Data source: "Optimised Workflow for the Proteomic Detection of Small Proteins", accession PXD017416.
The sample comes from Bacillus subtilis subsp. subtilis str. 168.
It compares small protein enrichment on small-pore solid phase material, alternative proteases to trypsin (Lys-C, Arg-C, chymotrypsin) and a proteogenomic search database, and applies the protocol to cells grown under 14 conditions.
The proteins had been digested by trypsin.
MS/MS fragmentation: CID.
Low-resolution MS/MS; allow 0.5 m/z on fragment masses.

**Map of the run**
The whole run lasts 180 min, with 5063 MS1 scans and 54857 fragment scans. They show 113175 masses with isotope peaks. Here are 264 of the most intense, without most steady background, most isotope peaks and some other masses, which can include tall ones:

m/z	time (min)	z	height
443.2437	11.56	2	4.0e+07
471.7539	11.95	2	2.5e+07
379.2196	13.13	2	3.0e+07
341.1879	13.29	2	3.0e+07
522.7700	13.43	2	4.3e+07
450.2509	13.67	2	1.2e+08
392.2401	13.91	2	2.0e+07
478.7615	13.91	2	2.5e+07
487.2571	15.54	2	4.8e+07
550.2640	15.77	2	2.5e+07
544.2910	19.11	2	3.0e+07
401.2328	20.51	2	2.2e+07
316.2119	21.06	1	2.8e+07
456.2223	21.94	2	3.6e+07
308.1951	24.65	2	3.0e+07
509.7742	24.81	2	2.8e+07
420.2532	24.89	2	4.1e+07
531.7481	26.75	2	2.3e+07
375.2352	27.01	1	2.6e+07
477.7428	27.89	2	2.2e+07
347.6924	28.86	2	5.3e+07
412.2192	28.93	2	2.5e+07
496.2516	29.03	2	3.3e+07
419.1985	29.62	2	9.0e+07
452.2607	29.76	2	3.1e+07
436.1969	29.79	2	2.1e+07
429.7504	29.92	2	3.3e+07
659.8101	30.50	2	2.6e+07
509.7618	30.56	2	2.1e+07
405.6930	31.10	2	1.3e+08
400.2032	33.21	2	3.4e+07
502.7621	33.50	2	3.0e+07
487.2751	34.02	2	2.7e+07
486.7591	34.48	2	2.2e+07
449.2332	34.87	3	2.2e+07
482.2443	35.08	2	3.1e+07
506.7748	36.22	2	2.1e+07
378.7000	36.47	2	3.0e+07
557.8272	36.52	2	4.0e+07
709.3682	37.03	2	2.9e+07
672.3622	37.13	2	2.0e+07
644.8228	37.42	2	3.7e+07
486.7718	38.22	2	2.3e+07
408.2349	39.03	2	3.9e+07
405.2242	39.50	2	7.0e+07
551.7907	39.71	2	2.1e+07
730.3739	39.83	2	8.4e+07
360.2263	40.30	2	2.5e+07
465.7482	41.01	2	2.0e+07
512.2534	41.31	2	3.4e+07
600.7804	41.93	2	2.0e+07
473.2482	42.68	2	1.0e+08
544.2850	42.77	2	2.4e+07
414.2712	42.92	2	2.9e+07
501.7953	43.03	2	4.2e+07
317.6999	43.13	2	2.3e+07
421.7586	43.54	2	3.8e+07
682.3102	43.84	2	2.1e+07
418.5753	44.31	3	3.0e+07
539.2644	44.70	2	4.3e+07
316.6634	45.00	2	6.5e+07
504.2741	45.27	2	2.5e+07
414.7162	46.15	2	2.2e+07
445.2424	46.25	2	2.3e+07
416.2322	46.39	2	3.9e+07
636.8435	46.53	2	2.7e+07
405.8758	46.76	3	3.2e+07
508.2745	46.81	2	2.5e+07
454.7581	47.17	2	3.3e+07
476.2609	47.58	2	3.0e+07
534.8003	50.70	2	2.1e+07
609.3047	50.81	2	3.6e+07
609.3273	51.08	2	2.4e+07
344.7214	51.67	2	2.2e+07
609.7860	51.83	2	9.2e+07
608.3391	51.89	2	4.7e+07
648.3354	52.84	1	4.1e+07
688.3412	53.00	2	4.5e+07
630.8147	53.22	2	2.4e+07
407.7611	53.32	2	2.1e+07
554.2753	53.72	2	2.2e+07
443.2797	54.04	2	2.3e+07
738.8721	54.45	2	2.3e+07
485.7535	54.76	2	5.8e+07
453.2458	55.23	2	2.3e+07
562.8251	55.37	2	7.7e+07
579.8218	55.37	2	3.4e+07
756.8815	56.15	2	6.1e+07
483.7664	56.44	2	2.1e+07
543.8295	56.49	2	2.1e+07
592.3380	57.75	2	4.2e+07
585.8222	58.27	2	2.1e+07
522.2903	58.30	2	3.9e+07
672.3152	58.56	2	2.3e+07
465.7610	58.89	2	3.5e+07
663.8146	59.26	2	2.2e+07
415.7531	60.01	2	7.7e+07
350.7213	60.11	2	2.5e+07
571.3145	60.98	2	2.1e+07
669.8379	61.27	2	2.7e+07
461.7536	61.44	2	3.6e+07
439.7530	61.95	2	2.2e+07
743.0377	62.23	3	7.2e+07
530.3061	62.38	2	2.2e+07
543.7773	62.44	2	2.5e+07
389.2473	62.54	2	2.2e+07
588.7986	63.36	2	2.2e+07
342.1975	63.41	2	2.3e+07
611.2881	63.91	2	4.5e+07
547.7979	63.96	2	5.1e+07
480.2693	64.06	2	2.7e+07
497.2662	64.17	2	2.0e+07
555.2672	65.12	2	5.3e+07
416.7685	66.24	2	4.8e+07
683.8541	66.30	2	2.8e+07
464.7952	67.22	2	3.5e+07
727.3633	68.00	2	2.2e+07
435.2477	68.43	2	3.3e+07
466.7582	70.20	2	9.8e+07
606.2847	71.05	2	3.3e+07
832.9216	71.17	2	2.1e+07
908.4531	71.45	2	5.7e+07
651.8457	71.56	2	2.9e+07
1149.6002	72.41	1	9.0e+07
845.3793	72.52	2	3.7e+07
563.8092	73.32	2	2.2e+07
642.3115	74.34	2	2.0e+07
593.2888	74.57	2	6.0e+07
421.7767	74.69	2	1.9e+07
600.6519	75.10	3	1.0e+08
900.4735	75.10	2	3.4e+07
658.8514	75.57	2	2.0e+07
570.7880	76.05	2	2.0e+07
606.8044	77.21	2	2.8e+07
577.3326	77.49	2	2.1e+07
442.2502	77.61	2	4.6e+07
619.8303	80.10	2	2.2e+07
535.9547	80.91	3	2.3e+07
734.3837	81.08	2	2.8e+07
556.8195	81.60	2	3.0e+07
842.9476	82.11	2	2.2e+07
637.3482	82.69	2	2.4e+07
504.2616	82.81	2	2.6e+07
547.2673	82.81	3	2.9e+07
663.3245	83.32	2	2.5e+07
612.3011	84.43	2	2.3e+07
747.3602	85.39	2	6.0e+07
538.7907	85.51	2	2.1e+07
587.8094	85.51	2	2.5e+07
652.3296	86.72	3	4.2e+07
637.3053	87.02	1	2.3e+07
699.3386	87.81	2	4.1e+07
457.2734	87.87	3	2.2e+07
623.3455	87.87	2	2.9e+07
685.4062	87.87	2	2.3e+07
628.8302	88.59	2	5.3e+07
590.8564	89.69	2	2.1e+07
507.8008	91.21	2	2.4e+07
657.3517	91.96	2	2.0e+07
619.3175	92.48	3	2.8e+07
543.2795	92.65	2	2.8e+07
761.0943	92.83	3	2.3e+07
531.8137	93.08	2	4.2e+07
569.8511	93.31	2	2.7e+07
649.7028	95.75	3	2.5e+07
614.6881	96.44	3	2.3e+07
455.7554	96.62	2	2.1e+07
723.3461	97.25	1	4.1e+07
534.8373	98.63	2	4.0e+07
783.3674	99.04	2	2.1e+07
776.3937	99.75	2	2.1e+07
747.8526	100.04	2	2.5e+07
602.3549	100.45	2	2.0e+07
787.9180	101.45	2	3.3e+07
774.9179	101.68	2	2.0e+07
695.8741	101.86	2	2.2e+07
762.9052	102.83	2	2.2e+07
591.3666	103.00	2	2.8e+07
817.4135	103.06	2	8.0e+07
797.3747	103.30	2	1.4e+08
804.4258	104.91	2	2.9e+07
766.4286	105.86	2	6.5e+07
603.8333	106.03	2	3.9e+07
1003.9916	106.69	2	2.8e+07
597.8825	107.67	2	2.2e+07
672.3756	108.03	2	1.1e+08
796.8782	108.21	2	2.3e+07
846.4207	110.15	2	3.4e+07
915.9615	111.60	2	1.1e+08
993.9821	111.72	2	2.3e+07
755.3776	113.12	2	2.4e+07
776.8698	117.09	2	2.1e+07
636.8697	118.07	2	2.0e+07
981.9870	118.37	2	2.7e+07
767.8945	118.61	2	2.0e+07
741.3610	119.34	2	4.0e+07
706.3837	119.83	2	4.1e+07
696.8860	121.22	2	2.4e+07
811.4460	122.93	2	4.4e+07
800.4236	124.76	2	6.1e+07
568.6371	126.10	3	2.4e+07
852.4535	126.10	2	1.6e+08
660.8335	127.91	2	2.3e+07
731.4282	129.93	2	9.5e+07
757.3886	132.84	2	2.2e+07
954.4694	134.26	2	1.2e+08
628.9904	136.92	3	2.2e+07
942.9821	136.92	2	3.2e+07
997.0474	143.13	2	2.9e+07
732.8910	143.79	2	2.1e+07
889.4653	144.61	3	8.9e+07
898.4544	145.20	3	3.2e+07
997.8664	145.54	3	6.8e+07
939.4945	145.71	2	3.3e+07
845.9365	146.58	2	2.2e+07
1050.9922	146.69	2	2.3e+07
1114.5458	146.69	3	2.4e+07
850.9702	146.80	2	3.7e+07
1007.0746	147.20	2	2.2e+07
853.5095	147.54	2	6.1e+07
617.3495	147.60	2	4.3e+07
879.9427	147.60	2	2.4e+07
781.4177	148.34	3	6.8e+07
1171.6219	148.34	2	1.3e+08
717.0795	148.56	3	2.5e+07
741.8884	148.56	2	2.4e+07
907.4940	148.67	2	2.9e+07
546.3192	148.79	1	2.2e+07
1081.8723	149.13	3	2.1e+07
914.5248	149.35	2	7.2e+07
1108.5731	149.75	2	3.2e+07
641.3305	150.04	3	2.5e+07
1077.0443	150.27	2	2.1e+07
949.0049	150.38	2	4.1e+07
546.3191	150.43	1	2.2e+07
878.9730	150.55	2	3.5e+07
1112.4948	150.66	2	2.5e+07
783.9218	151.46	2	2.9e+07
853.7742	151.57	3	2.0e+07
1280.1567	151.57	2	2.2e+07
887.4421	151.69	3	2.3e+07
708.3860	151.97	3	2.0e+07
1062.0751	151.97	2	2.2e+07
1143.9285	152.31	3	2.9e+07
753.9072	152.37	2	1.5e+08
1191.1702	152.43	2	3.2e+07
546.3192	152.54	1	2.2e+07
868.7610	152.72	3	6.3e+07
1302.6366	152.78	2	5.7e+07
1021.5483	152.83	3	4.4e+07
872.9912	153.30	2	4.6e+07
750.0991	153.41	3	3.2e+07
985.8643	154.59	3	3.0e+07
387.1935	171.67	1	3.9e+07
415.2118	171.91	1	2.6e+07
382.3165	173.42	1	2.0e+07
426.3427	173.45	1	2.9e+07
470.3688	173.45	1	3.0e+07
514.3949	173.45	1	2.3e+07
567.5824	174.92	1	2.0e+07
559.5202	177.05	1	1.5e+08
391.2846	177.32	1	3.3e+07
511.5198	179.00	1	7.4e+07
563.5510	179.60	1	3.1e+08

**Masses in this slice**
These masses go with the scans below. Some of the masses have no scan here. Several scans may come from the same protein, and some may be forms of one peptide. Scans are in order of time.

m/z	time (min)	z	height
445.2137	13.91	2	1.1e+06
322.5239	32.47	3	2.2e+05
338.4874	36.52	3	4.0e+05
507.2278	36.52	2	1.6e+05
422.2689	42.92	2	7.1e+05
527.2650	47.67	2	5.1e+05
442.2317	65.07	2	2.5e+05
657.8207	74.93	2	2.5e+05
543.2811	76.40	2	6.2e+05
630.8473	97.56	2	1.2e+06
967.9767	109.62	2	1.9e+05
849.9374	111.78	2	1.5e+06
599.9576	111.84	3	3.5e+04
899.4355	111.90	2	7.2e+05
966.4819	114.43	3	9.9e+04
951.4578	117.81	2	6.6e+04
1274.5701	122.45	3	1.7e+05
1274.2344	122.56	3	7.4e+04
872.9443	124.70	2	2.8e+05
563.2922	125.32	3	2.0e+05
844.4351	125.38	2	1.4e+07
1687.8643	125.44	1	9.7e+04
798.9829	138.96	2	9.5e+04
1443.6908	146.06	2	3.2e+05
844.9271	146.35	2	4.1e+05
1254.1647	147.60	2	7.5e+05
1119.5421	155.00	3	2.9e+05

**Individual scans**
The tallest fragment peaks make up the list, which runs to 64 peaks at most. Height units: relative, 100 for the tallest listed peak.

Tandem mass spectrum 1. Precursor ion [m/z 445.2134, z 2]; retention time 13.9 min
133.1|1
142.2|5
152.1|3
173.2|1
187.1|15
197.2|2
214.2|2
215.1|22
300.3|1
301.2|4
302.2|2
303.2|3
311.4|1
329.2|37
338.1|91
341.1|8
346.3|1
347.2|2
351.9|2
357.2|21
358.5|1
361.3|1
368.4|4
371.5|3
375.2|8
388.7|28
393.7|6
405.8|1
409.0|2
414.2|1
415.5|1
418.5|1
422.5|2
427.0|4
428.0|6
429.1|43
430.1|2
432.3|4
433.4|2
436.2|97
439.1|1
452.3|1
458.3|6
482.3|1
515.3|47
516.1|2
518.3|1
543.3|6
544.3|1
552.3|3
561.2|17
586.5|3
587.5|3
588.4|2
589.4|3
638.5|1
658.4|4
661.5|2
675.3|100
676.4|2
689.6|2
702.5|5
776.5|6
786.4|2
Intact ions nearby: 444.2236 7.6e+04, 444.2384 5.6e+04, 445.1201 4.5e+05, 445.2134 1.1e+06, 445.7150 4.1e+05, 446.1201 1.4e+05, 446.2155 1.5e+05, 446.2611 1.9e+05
Possible identities:
1. LTC[Carbamidomethyl]GEPGR (confidence 99%)
What each peak is: 675.3: y6, 436.2: parent-H2O(2+), 338.1: y6(2+), 515.3: y5, 329.2: y3, 388.7: y7(2+), 215.1: b2, 357.2: b3-H2O, 561.2: b5, 187.1: a2, 375.2: b3, 458.3: y4, 543.3: b5-H2O, 776.5: y7, 432.3: b4, 676.4: y6+i, 544.3: b5-H2O+i

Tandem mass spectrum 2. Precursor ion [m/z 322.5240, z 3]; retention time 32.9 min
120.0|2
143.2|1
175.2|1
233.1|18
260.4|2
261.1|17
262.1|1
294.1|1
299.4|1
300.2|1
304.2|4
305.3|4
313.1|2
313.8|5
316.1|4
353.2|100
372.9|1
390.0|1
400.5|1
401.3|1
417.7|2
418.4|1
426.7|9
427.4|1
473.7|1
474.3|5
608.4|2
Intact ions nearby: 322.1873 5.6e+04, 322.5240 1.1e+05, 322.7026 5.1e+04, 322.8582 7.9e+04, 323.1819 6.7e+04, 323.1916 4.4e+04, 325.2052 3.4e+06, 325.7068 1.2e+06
Possible identities:
1. LFPPHNIK (confidence 95%)
What each peak is: 353.2: y6(2+), 233.1: a2, 261.1: b2, 426.7: y7(2+), 120.0: immonium F

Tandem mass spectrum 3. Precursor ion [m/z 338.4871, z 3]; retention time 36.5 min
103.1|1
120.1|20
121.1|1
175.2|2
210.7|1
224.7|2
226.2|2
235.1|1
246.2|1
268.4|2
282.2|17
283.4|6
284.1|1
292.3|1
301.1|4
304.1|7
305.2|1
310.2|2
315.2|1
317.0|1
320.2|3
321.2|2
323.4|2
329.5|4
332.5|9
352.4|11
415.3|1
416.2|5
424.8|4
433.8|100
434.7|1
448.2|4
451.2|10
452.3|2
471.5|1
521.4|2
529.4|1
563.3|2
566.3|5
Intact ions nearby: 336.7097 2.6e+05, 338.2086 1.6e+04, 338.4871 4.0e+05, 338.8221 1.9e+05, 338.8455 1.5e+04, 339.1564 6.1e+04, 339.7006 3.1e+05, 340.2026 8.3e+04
Possible identities:
1. FYHDFER (confidence 99%)
What each peak is: 433.8: y6(2+), 120.1: immonium F, 282.2: b4(2+), 352.4: y5(2+), 451.2: y3, 332.5: parent-H2O(3+), 304.1: y2, 566.3: y4, 448.2: b3, 424.8: y6-H2O(2+), 563.3: b4, 224.7: b3(2+), 452.3: y3+i, 226.2: y3(2+)

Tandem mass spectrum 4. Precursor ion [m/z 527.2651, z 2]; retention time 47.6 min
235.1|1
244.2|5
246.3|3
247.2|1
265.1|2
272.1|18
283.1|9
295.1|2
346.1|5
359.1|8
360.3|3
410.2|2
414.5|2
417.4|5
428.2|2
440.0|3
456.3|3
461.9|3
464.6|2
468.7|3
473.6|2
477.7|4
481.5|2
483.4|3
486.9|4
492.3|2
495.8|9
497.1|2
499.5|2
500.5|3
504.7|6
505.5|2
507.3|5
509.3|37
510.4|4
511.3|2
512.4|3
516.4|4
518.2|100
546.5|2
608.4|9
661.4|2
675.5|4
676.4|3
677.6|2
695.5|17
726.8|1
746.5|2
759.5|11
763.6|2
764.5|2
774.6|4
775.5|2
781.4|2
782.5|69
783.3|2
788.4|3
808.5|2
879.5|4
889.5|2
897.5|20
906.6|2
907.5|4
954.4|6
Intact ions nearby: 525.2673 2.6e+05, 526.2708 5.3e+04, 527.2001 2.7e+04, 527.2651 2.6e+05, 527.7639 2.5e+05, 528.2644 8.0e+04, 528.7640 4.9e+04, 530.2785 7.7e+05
Possible identities:
1. [Carbamidomethyl]-VDSSTFNVK (confidence 55%)
2. VD[Carbamidomethyl]SSTFNVK (confidence 10%)
What each peak is under the best match: 518.2: parent-H2O(2+), 782.5: y7, 897.5: y8, 272.1: b2, 695.5: y6, 608.4: y5, 359.1: b3, 507.3: y4, 244.2: a2, 907.5: b8, 246.3: y2, 360.3: y3, 783.3: y7+i

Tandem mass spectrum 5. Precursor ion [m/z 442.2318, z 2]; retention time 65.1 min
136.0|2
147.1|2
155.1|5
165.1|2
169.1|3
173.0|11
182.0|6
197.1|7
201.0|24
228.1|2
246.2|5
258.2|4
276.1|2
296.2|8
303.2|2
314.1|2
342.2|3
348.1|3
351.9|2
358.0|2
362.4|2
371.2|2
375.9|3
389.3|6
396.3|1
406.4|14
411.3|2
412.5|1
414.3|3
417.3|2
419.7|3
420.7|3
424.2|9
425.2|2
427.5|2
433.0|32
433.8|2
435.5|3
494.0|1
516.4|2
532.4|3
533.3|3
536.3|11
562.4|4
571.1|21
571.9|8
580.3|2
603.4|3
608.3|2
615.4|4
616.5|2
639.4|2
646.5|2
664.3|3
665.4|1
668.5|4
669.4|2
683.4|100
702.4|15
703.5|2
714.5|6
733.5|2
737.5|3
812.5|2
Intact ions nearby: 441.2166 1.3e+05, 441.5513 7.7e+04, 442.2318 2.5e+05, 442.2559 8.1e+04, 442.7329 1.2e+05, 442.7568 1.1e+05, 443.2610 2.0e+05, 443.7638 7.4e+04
Possible identities:
1. AEFFIEK (confidence 99%)
What each peak is: 683.4: y5, 433.0: parent-H2O(2+), 201.0: b2, 536.3: y4, 173.0: a2, 389.3: y3, 258.2: y2-H2O, 348.1: b3, 342.2: y5(2+), 608.3: b5, 147.1: y1, 812.5: y6

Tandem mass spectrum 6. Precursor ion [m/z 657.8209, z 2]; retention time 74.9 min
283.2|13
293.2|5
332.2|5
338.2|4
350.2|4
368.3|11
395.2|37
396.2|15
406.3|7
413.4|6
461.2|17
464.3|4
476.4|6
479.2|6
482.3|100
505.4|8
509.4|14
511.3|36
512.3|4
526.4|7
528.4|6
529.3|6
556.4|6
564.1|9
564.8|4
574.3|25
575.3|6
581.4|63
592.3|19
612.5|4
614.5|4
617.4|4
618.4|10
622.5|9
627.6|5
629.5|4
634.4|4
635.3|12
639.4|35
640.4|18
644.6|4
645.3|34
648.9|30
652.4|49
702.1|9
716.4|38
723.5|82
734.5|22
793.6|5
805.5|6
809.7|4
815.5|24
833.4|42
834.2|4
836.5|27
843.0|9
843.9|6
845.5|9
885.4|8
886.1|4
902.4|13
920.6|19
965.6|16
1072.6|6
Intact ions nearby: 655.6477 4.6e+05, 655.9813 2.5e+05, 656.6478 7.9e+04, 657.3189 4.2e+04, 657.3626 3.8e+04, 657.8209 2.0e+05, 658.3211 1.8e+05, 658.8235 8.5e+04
Possible identities:
1. EGYELAAVSGYR (confidence 99%)
What each peak is: 482.3: y4, 723.5: y7, 581.4: y5, 652.4: y6, 833.4: b8, 716.4: b7-H2O, 395.2: y3, 645.3: b6-H2O, 648.9: parent-H2O(2+), 836.5: y8, 574.3: b5-H2O, 815.5: b8-H2O, 734.5: b7, 592.3: b5, 920.6: b9, 461.2: b4-H2O, 965.6: y9, 902.4: b9-H2O, 635.3: y6-NH3 or a6, 805.5: a8, 479.2: b4, 575.3: b5-H2O+i, 332.2: b3-H2O, 338.2: y2, 464.3: y4-H2O, 350.2: b3, 834.2: b8+i, 564.8: y10(2+), 634.4: y6-H2O

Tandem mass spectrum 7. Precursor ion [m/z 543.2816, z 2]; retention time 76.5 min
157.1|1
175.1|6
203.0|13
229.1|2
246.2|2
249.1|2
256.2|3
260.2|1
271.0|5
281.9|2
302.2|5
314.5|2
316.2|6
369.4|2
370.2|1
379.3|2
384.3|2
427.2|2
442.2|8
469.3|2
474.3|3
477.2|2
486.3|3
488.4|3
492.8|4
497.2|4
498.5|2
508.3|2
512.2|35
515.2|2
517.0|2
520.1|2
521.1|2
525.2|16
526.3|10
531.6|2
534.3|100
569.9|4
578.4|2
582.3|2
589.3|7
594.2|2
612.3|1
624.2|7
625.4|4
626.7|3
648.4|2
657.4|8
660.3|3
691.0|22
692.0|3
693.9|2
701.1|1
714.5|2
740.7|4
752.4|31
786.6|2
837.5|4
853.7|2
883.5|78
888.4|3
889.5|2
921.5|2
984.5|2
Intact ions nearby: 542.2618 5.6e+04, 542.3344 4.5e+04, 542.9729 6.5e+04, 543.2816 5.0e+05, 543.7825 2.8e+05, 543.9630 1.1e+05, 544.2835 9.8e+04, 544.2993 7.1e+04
Possible identities:
1. TTMYDTILK (confidence 99%)
What each peak is: 534.3: parent-H2O(2+), 883.5: y7, 752.4: y6, 203.0: b2, 442.2: y7(2+), 589.3: y5, 175.1: a2, 316.2: b3-H2O, 492.8: y8(2+), 497.2: b4, 474.3: y4, 984.5: y8, 612.3: b5, 260.2: y2

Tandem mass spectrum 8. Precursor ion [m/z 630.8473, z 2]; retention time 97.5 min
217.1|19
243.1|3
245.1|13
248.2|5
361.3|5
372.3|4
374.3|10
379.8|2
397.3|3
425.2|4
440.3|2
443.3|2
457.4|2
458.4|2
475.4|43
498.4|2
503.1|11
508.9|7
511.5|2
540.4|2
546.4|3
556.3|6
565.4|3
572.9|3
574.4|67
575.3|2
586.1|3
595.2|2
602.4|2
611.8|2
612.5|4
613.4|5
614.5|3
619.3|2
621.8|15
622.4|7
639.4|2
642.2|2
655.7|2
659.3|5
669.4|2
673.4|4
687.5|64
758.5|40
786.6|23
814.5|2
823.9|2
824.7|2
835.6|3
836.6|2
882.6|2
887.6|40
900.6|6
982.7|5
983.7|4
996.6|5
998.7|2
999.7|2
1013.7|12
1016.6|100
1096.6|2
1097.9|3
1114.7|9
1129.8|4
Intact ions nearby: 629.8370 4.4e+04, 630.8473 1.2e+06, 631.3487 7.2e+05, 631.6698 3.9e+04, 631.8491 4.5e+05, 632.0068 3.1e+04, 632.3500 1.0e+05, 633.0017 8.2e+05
Possible identities:
1. MIEEAIVNLTK (confidence 99%)
What each peak is: 1016.6: y9, 574.4: y5 or b5, 687.5: y6 or b6, 475.4: y4, 758.5: y7, 887.6: y8, 786.6: b7, 217.1: a2, 621.8: parent-H2O(2+), 245.1: b2, 1013.7: b9, 503.1: b4, 374.3: b3, 1114.7: b10, 508.9: y9(2+), 900.6: b8, 248.2: y2, 996.6: b9-NH3, 361.3: y3, 1129.8: y10, 565.4: y10(2+), 546.4: a5, 1096.6: b10-H2O, 669.4: b6-H2O, 999.7: y9-NH3

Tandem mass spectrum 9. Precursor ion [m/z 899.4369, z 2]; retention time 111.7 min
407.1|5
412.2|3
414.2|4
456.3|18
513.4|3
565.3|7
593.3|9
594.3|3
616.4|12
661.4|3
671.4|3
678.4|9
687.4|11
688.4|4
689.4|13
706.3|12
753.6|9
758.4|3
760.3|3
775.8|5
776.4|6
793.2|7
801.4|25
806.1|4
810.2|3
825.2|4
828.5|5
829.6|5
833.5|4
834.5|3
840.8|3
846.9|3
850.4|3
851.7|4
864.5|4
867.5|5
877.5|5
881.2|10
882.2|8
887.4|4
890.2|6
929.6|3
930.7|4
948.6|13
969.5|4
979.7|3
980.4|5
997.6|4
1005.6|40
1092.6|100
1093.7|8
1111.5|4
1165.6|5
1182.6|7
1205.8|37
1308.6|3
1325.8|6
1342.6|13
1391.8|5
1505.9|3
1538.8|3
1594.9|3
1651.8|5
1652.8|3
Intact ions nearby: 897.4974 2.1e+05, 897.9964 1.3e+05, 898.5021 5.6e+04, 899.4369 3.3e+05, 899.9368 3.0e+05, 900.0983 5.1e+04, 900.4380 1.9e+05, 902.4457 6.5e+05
Possible identities:
1. YENWISGFNAC[Carbamidomethyl]PVLK (confidence 99%)
What each peak is: 1092.6: y10, 1005.6: y9, 1205.8: y11, 801.4: y7, 456.3: y4, 1342.6: b11, 689.4: b5-NH3, 948.6: y8, 616.4: y5, 706.3: b5, 687.4: y6, 593.3: b4, 753.6: y13(2+), 678.4: a5, 1093.7: y10+i, 1182.6: b10, 565.3: a4, 793.2: b6, 776.4: b6-NH3, 407.1: b3, 980.4: b8-NH3, 1165.6: b10-NH3, 1391.8: y12, 1651.8: b14, 1111.5: b9, 997.6: b8, 833.5: b7-NH3, 969.5: a8, 1538.8: b13, 1505.9: y13, 850.4: b7, 1652.8: b14+i, 594.3: b4+i, 834.5: b7-NH3+i

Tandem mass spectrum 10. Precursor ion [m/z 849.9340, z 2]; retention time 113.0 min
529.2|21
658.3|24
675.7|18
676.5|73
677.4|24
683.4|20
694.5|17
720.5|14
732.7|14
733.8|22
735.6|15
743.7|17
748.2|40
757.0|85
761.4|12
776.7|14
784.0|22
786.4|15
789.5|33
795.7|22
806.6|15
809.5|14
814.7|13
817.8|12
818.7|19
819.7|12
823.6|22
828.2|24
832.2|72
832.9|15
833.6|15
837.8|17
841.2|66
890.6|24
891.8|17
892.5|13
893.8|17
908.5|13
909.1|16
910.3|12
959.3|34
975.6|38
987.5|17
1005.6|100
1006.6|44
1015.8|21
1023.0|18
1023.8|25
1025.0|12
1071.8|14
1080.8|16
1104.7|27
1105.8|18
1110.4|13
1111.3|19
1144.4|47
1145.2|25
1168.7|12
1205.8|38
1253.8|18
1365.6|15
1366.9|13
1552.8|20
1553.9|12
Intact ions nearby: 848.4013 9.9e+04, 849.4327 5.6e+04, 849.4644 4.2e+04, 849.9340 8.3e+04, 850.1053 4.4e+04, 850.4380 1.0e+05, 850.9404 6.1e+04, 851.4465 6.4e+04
Possible identities:
1. SVFC[Carbamidomethyl]TVDTLSETVIK (confidence 99%)
What each peak is: 1005.6: y9, 757.0: y13(2+), 676.5: y6, 841.2: parent-H2O(2+), 1006.6: y9+i, 1205.8: y11, 789.5: y7, 1104.7: y10, 677.4: y6+i, 890.6: y8, 1552.8: b14, 683.4: y12(2+), 1105.8: y10+i, 891.8: y8+i, 694.5: b6, 1365.6: y12, 806.6: y14(2+), 809.5: b7, 892.5: b8-H2O, 1553.9: b14+i

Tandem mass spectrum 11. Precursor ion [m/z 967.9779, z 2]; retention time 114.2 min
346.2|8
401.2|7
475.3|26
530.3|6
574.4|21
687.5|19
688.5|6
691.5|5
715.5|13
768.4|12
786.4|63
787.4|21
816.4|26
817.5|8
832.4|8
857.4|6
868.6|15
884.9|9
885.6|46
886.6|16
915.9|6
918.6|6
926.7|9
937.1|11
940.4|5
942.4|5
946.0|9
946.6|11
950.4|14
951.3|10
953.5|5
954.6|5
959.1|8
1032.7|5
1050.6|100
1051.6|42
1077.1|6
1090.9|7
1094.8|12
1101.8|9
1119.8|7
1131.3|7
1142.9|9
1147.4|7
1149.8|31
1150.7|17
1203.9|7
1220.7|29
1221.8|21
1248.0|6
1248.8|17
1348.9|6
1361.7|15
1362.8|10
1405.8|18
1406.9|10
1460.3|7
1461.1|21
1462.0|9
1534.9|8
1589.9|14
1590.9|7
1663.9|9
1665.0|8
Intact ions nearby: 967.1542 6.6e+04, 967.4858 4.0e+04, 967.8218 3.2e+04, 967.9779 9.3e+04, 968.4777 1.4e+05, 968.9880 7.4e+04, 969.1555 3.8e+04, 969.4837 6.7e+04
Possible identities: no confident match

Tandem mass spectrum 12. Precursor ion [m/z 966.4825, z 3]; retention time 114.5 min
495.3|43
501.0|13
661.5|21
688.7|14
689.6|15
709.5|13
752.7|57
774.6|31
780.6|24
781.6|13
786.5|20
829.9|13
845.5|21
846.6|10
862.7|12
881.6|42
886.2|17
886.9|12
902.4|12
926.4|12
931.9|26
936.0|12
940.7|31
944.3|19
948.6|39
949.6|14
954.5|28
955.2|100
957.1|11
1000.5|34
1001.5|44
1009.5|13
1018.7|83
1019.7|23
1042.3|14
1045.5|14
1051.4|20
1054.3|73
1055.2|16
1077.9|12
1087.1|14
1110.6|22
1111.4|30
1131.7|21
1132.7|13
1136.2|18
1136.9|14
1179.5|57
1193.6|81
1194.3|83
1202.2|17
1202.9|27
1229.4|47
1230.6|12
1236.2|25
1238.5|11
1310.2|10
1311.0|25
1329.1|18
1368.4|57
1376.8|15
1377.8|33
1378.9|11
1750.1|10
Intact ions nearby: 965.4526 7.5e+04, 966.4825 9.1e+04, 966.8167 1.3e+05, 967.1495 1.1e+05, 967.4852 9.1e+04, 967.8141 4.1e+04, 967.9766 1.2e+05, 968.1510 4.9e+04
Possible identities:
1. QIGELHLAGVC[Carbamidomethyl]TDIC[Carbamidomethyl]VLHTAVDAYNK (confidence 99%)
What each peak is: 1054.3: y19(2+), 1179.5: y21(2+), 752.7: y13(2+), 495.3: y4, 881.6: y8, 774.6: b7-NH3, 940.7: y16(2+) or b17(2+), 780.6: y7, 1110.6: y20(2+), 661.5: b6-NH3, 845.5: b8-NH3, 1131.7: y10, 786.5: y21(3+), 1329.1: y24(2+), 1202.2: b22(2+), 781.6: y7+i, 1132.7: y10+i, 709.5: y6, 862.7: b8, 846.6: b8-NH3+i

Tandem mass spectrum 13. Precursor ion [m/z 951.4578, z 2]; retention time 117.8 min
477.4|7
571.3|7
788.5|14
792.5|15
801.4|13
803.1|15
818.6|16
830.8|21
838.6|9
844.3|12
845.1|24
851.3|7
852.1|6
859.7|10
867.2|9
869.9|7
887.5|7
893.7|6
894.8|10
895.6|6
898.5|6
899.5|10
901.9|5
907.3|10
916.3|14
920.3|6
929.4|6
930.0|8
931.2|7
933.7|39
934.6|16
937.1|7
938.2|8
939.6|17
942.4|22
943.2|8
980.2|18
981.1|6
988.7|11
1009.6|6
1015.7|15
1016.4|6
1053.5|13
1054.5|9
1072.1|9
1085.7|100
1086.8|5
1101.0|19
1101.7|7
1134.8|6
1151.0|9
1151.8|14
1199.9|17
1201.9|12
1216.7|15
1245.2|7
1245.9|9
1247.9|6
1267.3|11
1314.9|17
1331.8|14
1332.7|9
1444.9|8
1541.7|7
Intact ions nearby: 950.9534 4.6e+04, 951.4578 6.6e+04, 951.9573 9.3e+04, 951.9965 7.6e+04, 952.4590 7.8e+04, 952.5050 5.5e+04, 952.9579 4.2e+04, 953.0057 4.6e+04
Possible identities:
1. ALIC[Carbamidomethyl]IDYTNDFVASDGK (confidence 90%)
What each peak is: 942.4: parent-H2O(2+), 803.1: y14(2+), 1216.7: y11, 1331.8: y12, 916.3: y16(2+), 1053.5: y10, 859.7: y15(2+), 838.6: y8, 1054.5: y10+i, 1332.7: y12+i, 1444.9: y13, 571.3: b5, 477.4: y5

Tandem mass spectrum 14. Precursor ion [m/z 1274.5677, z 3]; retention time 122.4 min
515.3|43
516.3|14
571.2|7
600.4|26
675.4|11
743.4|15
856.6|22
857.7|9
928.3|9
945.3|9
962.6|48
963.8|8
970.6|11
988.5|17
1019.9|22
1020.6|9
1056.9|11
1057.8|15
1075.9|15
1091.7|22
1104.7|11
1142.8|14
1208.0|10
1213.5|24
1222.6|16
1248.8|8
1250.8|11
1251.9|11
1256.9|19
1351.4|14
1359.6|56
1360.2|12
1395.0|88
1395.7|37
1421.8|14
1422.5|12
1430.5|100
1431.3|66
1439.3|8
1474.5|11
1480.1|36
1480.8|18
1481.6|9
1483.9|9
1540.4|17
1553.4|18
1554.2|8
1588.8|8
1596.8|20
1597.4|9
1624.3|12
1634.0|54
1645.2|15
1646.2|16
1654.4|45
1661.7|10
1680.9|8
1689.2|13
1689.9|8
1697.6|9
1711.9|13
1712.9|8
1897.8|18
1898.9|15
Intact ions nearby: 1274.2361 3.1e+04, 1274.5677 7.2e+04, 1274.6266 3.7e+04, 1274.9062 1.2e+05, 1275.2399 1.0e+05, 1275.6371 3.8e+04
Possible identities:
1. AIENQC[Carbamidomethyl]FVAAC[Carbamidomethyl]NC[Carbamidomethyl]TGSNPDN[Deamidated]EFAGHSLIIDPWGR (confidence 45%)
2. AIENQC[Carbamidomethyl]FVAAC[Carbamidomethyl]NC[Carbamidomethyl]TGSN[Deamidated]PDNEFAGHSLIIDPWGR (confidence 35%)
What each peak is under the best match: 1430.5: y26(2+), 1395.0: y25(2+), 1359.6: y24(2+), 1634.0: y29(2+), 962.6: b8, 1654.4: b30(2+), 515.3: y4, 1480.1: y27(2+), 856.6: y7, 1596.8: b29(2+), 1897.8: b17, 1540.4: b28(2+), 1222.6: y22(2+), 1898.9: b17+i, 743.4: y6, 1421.8: y26-H2O(2+), 1142.8: y21(2+), 516.3: y4+i, 1250.8: y11, 1056.9: y9, 1104.7: b10, 857.7: y7+i, 1483.9: b27(2+), 963.8: b8+i

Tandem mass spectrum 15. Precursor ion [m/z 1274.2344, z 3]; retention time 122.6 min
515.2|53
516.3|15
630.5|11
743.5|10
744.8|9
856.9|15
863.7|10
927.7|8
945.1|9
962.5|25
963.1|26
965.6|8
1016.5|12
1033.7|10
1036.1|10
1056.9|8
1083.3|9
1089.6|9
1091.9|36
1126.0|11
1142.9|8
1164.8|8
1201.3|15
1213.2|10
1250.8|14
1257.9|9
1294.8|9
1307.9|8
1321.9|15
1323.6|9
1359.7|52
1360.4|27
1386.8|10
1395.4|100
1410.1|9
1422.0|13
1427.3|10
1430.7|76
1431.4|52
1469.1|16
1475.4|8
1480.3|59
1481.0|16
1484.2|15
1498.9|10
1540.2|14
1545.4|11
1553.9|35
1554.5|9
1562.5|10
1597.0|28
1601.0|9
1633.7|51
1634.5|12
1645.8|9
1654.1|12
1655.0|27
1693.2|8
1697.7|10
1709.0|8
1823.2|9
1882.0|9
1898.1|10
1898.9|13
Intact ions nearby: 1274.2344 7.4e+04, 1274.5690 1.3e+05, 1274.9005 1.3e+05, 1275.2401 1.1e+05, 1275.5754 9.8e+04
Possible identities:
1. AIENQC[Carbamidomethyl]FVAAC[Carbamidomethyl]NC[Carbamidomethyl]TGSNPDNEFAGHSLIIDPWGR (confidence 90%)
What each peak is: 515.2: y4, 1091.9: y20(2+), 962.5: b8 or y17(2+), 1469.1: y13, 856.9: y15(2+) or y7, 1321.9: y12, 516.3: y4+i, 1250.8: y11 or b22(2+), 1016.5: b9-NH3, 1654.1: b30(2+), 630.5: y5, 743.5: y6, 1033.7: b9, 1213.2: y32(3+) or y22-H2O(2+), 1036.1: y28(3+), 1697.7: y30(2+), 863.7: b7, 1089.6: y29(3+), 1056.9: y9, 1693.2: b31-H2O(2+)

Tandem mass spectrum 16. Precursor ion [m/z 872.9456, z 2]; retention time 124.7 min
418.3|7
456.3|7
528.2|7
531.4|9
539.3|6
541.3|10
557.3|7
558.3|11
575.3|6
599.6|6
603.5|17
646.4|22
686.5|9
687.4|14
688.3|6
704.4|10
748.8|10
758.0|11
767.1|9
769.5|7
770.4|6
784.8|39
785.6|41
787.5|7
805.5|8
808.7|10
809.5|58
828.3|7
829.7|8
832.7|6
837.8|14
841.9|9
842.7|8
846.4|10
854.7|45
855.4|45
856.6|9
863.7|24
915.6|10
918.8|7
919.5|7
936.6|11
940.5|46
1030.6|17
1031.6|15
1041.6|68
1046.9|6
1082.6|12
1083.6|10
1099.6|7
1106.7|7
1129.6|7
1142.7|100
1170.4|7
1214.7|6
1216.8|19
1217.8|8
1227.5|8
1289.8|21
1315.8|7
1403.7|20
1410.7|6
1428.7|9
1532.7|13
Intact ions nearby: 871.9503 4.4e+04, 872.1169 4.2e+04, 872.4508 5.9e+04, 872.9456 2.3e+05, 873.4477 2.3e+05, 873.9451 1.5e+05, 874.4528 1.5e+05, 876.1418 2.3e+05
Possible identities: not identified

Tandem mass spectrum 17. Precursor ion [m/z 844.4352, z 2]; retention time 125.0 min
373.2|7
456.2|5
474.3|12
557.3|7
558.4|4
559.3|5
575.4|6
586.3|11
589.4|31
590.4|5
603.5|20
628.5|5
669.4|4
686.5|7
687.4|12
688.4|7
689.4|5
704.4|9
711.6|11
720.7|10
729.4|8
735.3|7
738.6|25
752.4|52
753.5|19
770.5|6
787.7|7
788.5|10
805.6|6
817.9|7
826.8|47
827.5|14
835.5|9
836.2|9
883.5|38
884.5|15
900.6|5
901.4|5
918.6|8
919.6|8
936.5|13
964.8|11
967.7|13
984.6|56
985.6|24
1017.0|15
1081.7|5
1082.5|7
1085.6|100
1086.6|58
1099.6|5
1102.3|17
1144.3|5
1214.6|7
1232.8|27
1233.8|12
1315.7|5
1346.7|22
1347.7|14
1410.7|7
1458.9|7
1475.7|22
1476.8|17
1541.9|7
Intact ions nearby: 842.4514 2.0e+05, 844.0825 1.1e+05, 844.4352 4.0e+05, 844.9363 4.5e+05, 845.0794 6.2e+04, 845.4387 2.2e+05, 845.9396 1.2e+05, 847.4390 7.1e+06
Relative to scan 7, this peptide measures about 602.31 Da heavier. Recurring here: scan 7's y4, y5, y6, y7 and y8. Shifted by that mass: that scan's b4 to 1099.6 (b9 here), b5 to 1214.6 (b10 here).
Possible identities:
1. LVENFTTMYDTILK (confidence 99%)
What each peak is: 1085.6: y9, 1086.6: y9+i, 984.6: y8, 752.4: y6, 883.5: y7, 589.4: y5, 1232.8: y10, 738.6: y12(2+), 985.6: y8+i, 1346.7: y11, 1475.7: y12, 603.5: b5, 753.5: y6+i, 1476.8: y12+i, 884.5: y7+i, 1347.7: y11+i, 936.5: b8, 474.3: y4, 687.4: b6-NH3, 1233.8: y10+i, 586.3: b5-NH3, 835.5: parent-H2O(2+), 704.4: b6, 729.4: y12-H2O(2+), 1214.6: b10, 686.5: b6-H2O, 373.2: y3, 1410.7: b12-H2O, 735.3: y6-NH3, 1082.5: b9-NH3, 688.4: b6-NH3+i, 1541.9: b13, 575.4: a5, 456.2: b4, 590.4: y5+i, 1315.7: b11, 1099.6: b9

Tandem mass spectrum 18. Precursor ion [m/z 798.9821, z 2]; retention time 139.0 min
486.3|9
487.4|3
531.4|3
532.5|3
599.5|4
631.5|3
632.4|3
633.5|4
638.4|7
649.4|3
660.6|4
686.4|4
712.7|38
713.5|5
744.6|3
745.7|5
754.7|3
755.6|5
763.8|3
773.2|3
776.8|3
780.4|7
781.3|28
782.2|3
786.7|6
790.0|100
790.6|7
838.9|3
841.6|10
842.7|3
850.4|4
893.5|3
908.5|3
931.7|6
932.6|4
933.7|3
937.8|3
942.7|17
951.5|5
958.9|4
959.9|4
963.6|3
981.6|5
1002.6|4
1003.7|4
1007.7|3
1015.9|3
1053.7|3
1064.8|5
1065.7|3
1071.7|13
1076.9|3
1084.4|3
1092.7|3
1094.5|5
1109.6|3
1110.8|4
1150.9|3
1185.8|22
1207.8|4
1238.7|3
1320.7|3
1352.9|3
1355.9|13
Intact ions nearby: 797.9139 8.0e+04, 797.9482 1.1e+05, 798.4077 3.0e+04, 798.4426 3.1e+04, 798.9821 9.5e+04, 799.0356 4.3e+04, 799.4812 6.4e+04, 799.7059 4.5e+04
Possible identities:
1. QLGLNETELILLLK (confidence 99%)
What each peak is: 790.0: parent-H2O(2+), 712.7: y6, 1185.8: y10, 942.7: y8, 1071.7: y9, 1355.9: y12, 841.6: y7, 486.3: y4, 638.4: b6-NH3, 981.6: b9-NH3, 599.5: y5, 1207.8: b11-NH3, 487.4: y4+i, 1320.7: b12-NH3, 1053.7: y9-H2O, 842.7: y7+i

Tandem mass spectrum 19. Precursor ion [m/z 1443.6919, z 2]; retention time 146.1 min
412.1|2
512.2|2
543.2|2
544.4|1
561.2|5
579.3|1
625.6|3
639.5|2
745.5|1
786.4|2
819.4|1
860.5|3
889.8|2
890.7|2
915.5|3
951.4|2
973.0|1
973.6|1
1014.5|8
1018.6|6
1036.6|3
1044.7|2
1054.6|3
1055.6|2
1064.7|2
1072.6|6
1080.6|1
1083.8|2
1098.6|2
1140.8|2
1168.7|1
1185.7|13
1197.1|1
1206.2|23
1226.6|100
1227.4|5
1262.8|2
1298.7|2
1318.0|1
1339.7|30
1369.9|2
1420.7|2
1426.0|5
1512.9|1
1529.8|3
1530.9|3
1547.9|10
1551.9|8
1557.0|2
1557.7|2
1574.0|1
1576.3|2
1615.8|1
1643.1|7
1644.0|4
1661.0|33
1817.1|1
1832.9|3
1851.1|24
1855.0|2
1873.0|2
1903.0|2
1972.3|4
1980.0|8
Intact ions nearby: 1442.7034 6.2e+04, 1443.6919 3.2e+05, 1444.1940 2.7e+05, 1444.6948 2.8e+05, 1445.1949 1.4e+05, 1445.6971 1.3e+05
Possible identities:
1. QYALPGNYEPSDLVIPDVEFSFEEK (confidence 90%)
What each peak is: 1226.6: y10, 1661.0: b15, 1339.7: y11, 1851.1: y16, 1206.2: y21(2+), 1547.9: b14, 1551.9: y13, 1980.0: y17, 1014.5: y8, 1018.6: b9-H2O, 1036.6: b9, 1529.8: b14-H2O, 915.5: y7, 1832.9: y16-H2O, 1262.8: y22(2+), 639.5: y5, 786.4: y6, 1855.0: b17-H2O, 1873.0: b17

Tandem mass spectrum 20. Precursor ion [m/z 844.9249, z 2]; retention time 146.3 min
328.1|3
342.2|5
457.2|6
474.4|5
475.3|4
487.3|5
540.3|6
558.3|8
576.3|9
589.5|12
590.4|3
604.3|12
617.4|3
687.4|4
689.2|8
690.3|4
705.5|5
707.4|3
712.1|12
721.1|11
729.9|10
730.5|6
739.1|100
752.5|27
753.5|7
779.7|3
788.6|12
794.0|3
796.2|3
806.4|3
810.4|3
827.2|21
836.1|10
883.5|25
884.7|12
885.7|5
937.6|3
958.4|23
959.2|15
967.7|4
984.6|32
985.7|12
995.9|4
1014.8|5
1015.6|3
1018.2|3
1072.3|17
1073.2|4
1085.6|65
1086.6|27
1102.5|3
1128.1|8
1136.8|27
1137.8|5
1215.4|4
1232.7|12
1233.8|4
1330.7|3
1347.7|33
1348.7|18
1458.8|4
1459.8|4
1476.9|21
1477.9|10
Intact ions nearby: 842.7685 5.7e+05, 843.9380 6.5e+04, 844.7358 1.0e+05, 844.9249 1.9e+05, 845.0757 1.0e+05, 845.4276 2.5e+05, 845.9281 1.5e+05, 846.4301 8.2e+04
Relative to scan 17, the neutral mass is about 0.98 Da heavier. Shared peaks include that scan's y4, y5, y6, y7, y8, y9 and y10.
Possible identities:
1. LVEN[Deamidated]FTTMYDTILK (confidence 98%)
What each peak is: 739.1: y12(2+), 1085.6: y9, 1347.7: y11, 984.6: y8, 752.5: y6, 1086.6: y9+i, 883.5: y7, 1476.9: y12, 1348.7: y11+i, 1232.7: y10, 985.7: y8+i, 604.3: b5, 788.6: y13(2+) or b7-H2O, 589.5: y5, 836.1: parent-H2O(2+), 729.9: y12-H2O(2+), 1477.9: y12+i, 576.3: a5, 753.5: y6+i, 457.2: b4, 705.5: b6, 342.2: b3, 474.4: y4, 1233.8: y10+i, 1458.8: y12-H2O, 687.4: b6-H2O, 806.4: b7, 590.4: y5+i, 937.6: b8, 1330.7: y11-NH3

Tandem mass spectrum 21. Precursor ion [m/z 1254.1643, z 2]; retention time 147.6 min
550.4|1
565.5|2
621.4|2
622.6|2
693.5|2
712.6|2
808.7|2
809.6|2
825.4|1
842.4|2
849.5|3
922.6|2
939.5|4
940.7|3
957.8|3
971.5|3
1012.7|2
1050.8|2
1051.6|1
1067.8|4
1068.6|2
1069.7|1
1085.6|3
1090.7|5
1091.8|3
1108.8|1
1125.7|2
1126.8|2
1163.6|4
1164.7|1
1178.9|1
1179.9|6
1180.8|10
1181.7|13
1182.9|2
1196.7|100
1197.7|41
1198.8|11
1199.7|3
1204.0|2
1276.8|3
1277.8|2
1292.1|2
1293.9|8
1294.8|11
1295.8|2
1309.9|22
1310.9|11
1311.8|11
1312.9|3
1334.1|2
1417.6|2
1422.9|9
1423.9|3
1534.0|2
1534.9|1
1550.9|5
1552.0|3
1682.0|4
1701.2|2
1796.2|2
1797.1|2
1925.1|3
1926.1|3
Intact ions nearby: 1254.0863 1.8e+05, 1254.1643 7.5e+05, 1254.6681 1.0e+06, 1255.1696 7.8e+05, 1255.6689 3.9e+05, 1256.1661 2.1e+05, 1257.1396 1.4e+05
Possible identities:
1. SVGLIIENMQLLPQYDAFTNLK (confidence 99%)
What each peak is: 1196.7: y10, 1197.7: y10+i, 1309.9: y11, 1181.7: b11-NH3, 1310.9: y11+i, 1198.8: b11, 1294.8: b12-NH3, 1180.8: b11-H2O, 1422.9: y12, 1293.9: b12-H2O, 1550.9: y13, 939.5: b9-H2O, 1199.7: b11+i, 971.5: y8, 1552.0: y13+i, 957.8: b9, 1926.1: y16+i, 1085.6: b10, 1925.1: y16, 1423.9: y12+i, 809.6: b8-NH3, 1295.8: b12-NH3+i, 693.5: y6, 565.5: b6-H2O

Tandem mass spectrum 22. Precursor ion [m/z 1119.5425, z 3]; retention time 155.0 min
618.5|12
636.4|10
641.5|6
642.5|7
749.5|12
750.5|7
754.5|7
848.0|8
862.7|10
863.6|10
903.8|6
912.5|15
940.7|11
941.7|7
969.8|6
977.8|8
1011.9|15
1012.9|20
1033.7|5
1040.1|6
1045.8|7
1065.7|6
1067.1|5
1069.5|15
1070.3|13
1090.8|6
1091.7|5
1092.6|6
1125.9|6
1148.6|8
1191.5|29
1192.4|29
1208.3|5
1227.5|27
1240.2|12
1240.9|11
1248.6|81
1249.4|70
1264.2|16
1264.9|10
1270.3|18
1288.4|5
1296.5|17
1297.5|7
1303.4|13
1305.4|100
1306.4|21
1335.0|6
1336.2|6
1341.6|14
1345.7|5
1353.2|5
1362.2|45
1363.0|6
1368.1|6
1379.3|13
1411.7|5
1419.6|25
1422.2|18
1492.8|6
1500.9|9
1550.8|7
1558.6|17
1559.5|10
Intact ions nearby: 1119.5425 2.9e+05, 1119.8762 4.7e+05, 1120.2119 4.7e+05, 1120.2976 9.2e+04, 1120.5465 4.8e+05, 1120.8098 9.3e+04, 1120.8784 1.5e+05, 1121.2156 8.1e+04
Possible identities:
1. IEDYDLLNDENSIENIVDQIASVIHDNQK (confidence 90%)
What each peak is: 1248.6: y22(2+), 1191.5: y21(2+), 1069.5: y19(2+), 749.5: b6, 940.7: y8 or y25-NH3(3+), 636.4: b5, 750.5: b6+i, 754.5: y6

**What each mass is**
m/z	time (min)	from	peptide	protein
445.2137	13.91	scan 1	LTC[Carbamidomethyl]GEPGR	pncA
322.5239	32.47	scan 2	LFPPHNIK	pncA
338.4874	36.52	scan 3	FYHDFER	dck
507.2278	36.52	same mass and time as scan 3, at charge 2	FYHDFER	dck
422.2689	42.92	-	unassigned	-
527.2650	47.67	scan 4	[Carbamidomethyl]-VDSSTFNVK (uncertain)	rplA, if the peptide is right
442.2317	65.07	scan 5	AEFFIEK	mtnU
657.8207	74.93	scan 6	EGYELAAVSGYR	yodJ
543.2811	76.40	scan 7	TTMYDTILK	rplA
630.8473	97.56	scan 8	MIEEAIVNLTK	pncA
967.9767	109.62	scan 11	unassigned	-
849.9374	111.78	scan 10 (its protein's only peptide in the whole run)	SVFC[Carbamidomethyl]TVDTLSETVIK	sumT (rests on one peptide)
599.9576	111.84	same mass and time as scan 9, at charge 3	YENWISGFNAC[Carbamidomethyl]PVLK	dck
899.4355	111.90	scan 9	YENWISGFNAC[Carbamidomethyl]PVLK	dck
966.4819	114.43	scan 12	QIGELHLAGVC[Carbamidomethyl]TDIC[Carbamidomethyl]VLHTAVDAYNK	pncA
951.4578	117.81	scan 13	ALIC[Carbamidomethyl]IDYTNDFVASDGK	pncA
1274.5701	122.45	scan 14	AIENQC[Carbamidomethyl]FVAAC[Carbamidomethyl]NC[Carbamidomethyl]TGSNPDN[Deamidated]EFAGHSLIIDPWGR (only a guess)	mtnU, if the peptide is right
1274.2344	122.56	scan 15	AIENQC[Carbamidomethyl]FVAAC[Carbamidomethyl]NC[Carbamidomethyl]TGSNPDNEFAGHSLIIDPWGR	mtnU
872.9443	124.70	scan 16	unassigned	-
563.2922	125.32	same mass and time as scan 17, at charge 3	LVENFTTMYDTILK	rplA
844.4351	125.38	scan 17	LVENFTTMYDTILK	rplA
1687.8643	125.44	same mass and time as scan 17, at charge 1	LVENFTTMYDTILK	rplA
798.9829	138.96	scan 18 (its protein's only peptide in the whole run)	QLGLNETELILLLK	dnaD (rests on one peptide)
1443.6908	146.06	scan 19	QYALPGNYEPSDLVIPDVEFSFEEK	yodJ
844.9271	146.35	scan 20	LVEN[Deamidated]FTTMYDTILK	rplA
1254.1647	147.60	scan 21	SVGLIIENMQLLPQYDAFTNLK	yybJ
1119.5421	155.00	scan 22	IEDYDLLNDENSIENIVDQIASVIHDNQK	dck

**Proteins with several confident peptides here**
- Scans 1, 2, 8, 12 and 13: 5 peptides of Uncharacterized isochorismatase family protein PncA (pncA, O32091). These scans cover residues 4-39, 67-74 and 122-147 of its 183 residues.
- Scans 3, 9 and 22: 3 peptides of Deoxyadenosine/deoxycytidine kinase (dck, P37529). These scans cover residues 51-57, 171-185 and 188-216 of its 217 residues.
- Scans 5 and 15: 2 peptides of 2-oxoglutaramate amidase (mtnU, O31664). These scans cover residues 24-30 and 187-220 of its 259 residues. Scan 14 may belong here too.
- Scans 6 and 19: 2 peptides of Putative carboxypeptidase YodJ (yodJ, O34866). These scans cover residues 93-117 and 141-152 of its 273 residues.
- Scans 7, 17 and 20: 2 peptides of Large ribosomal subunit protein uL1 (rplA, Q06797). These scans cover residues 185-198 of its 232 residues. Scan 4 may belong here too.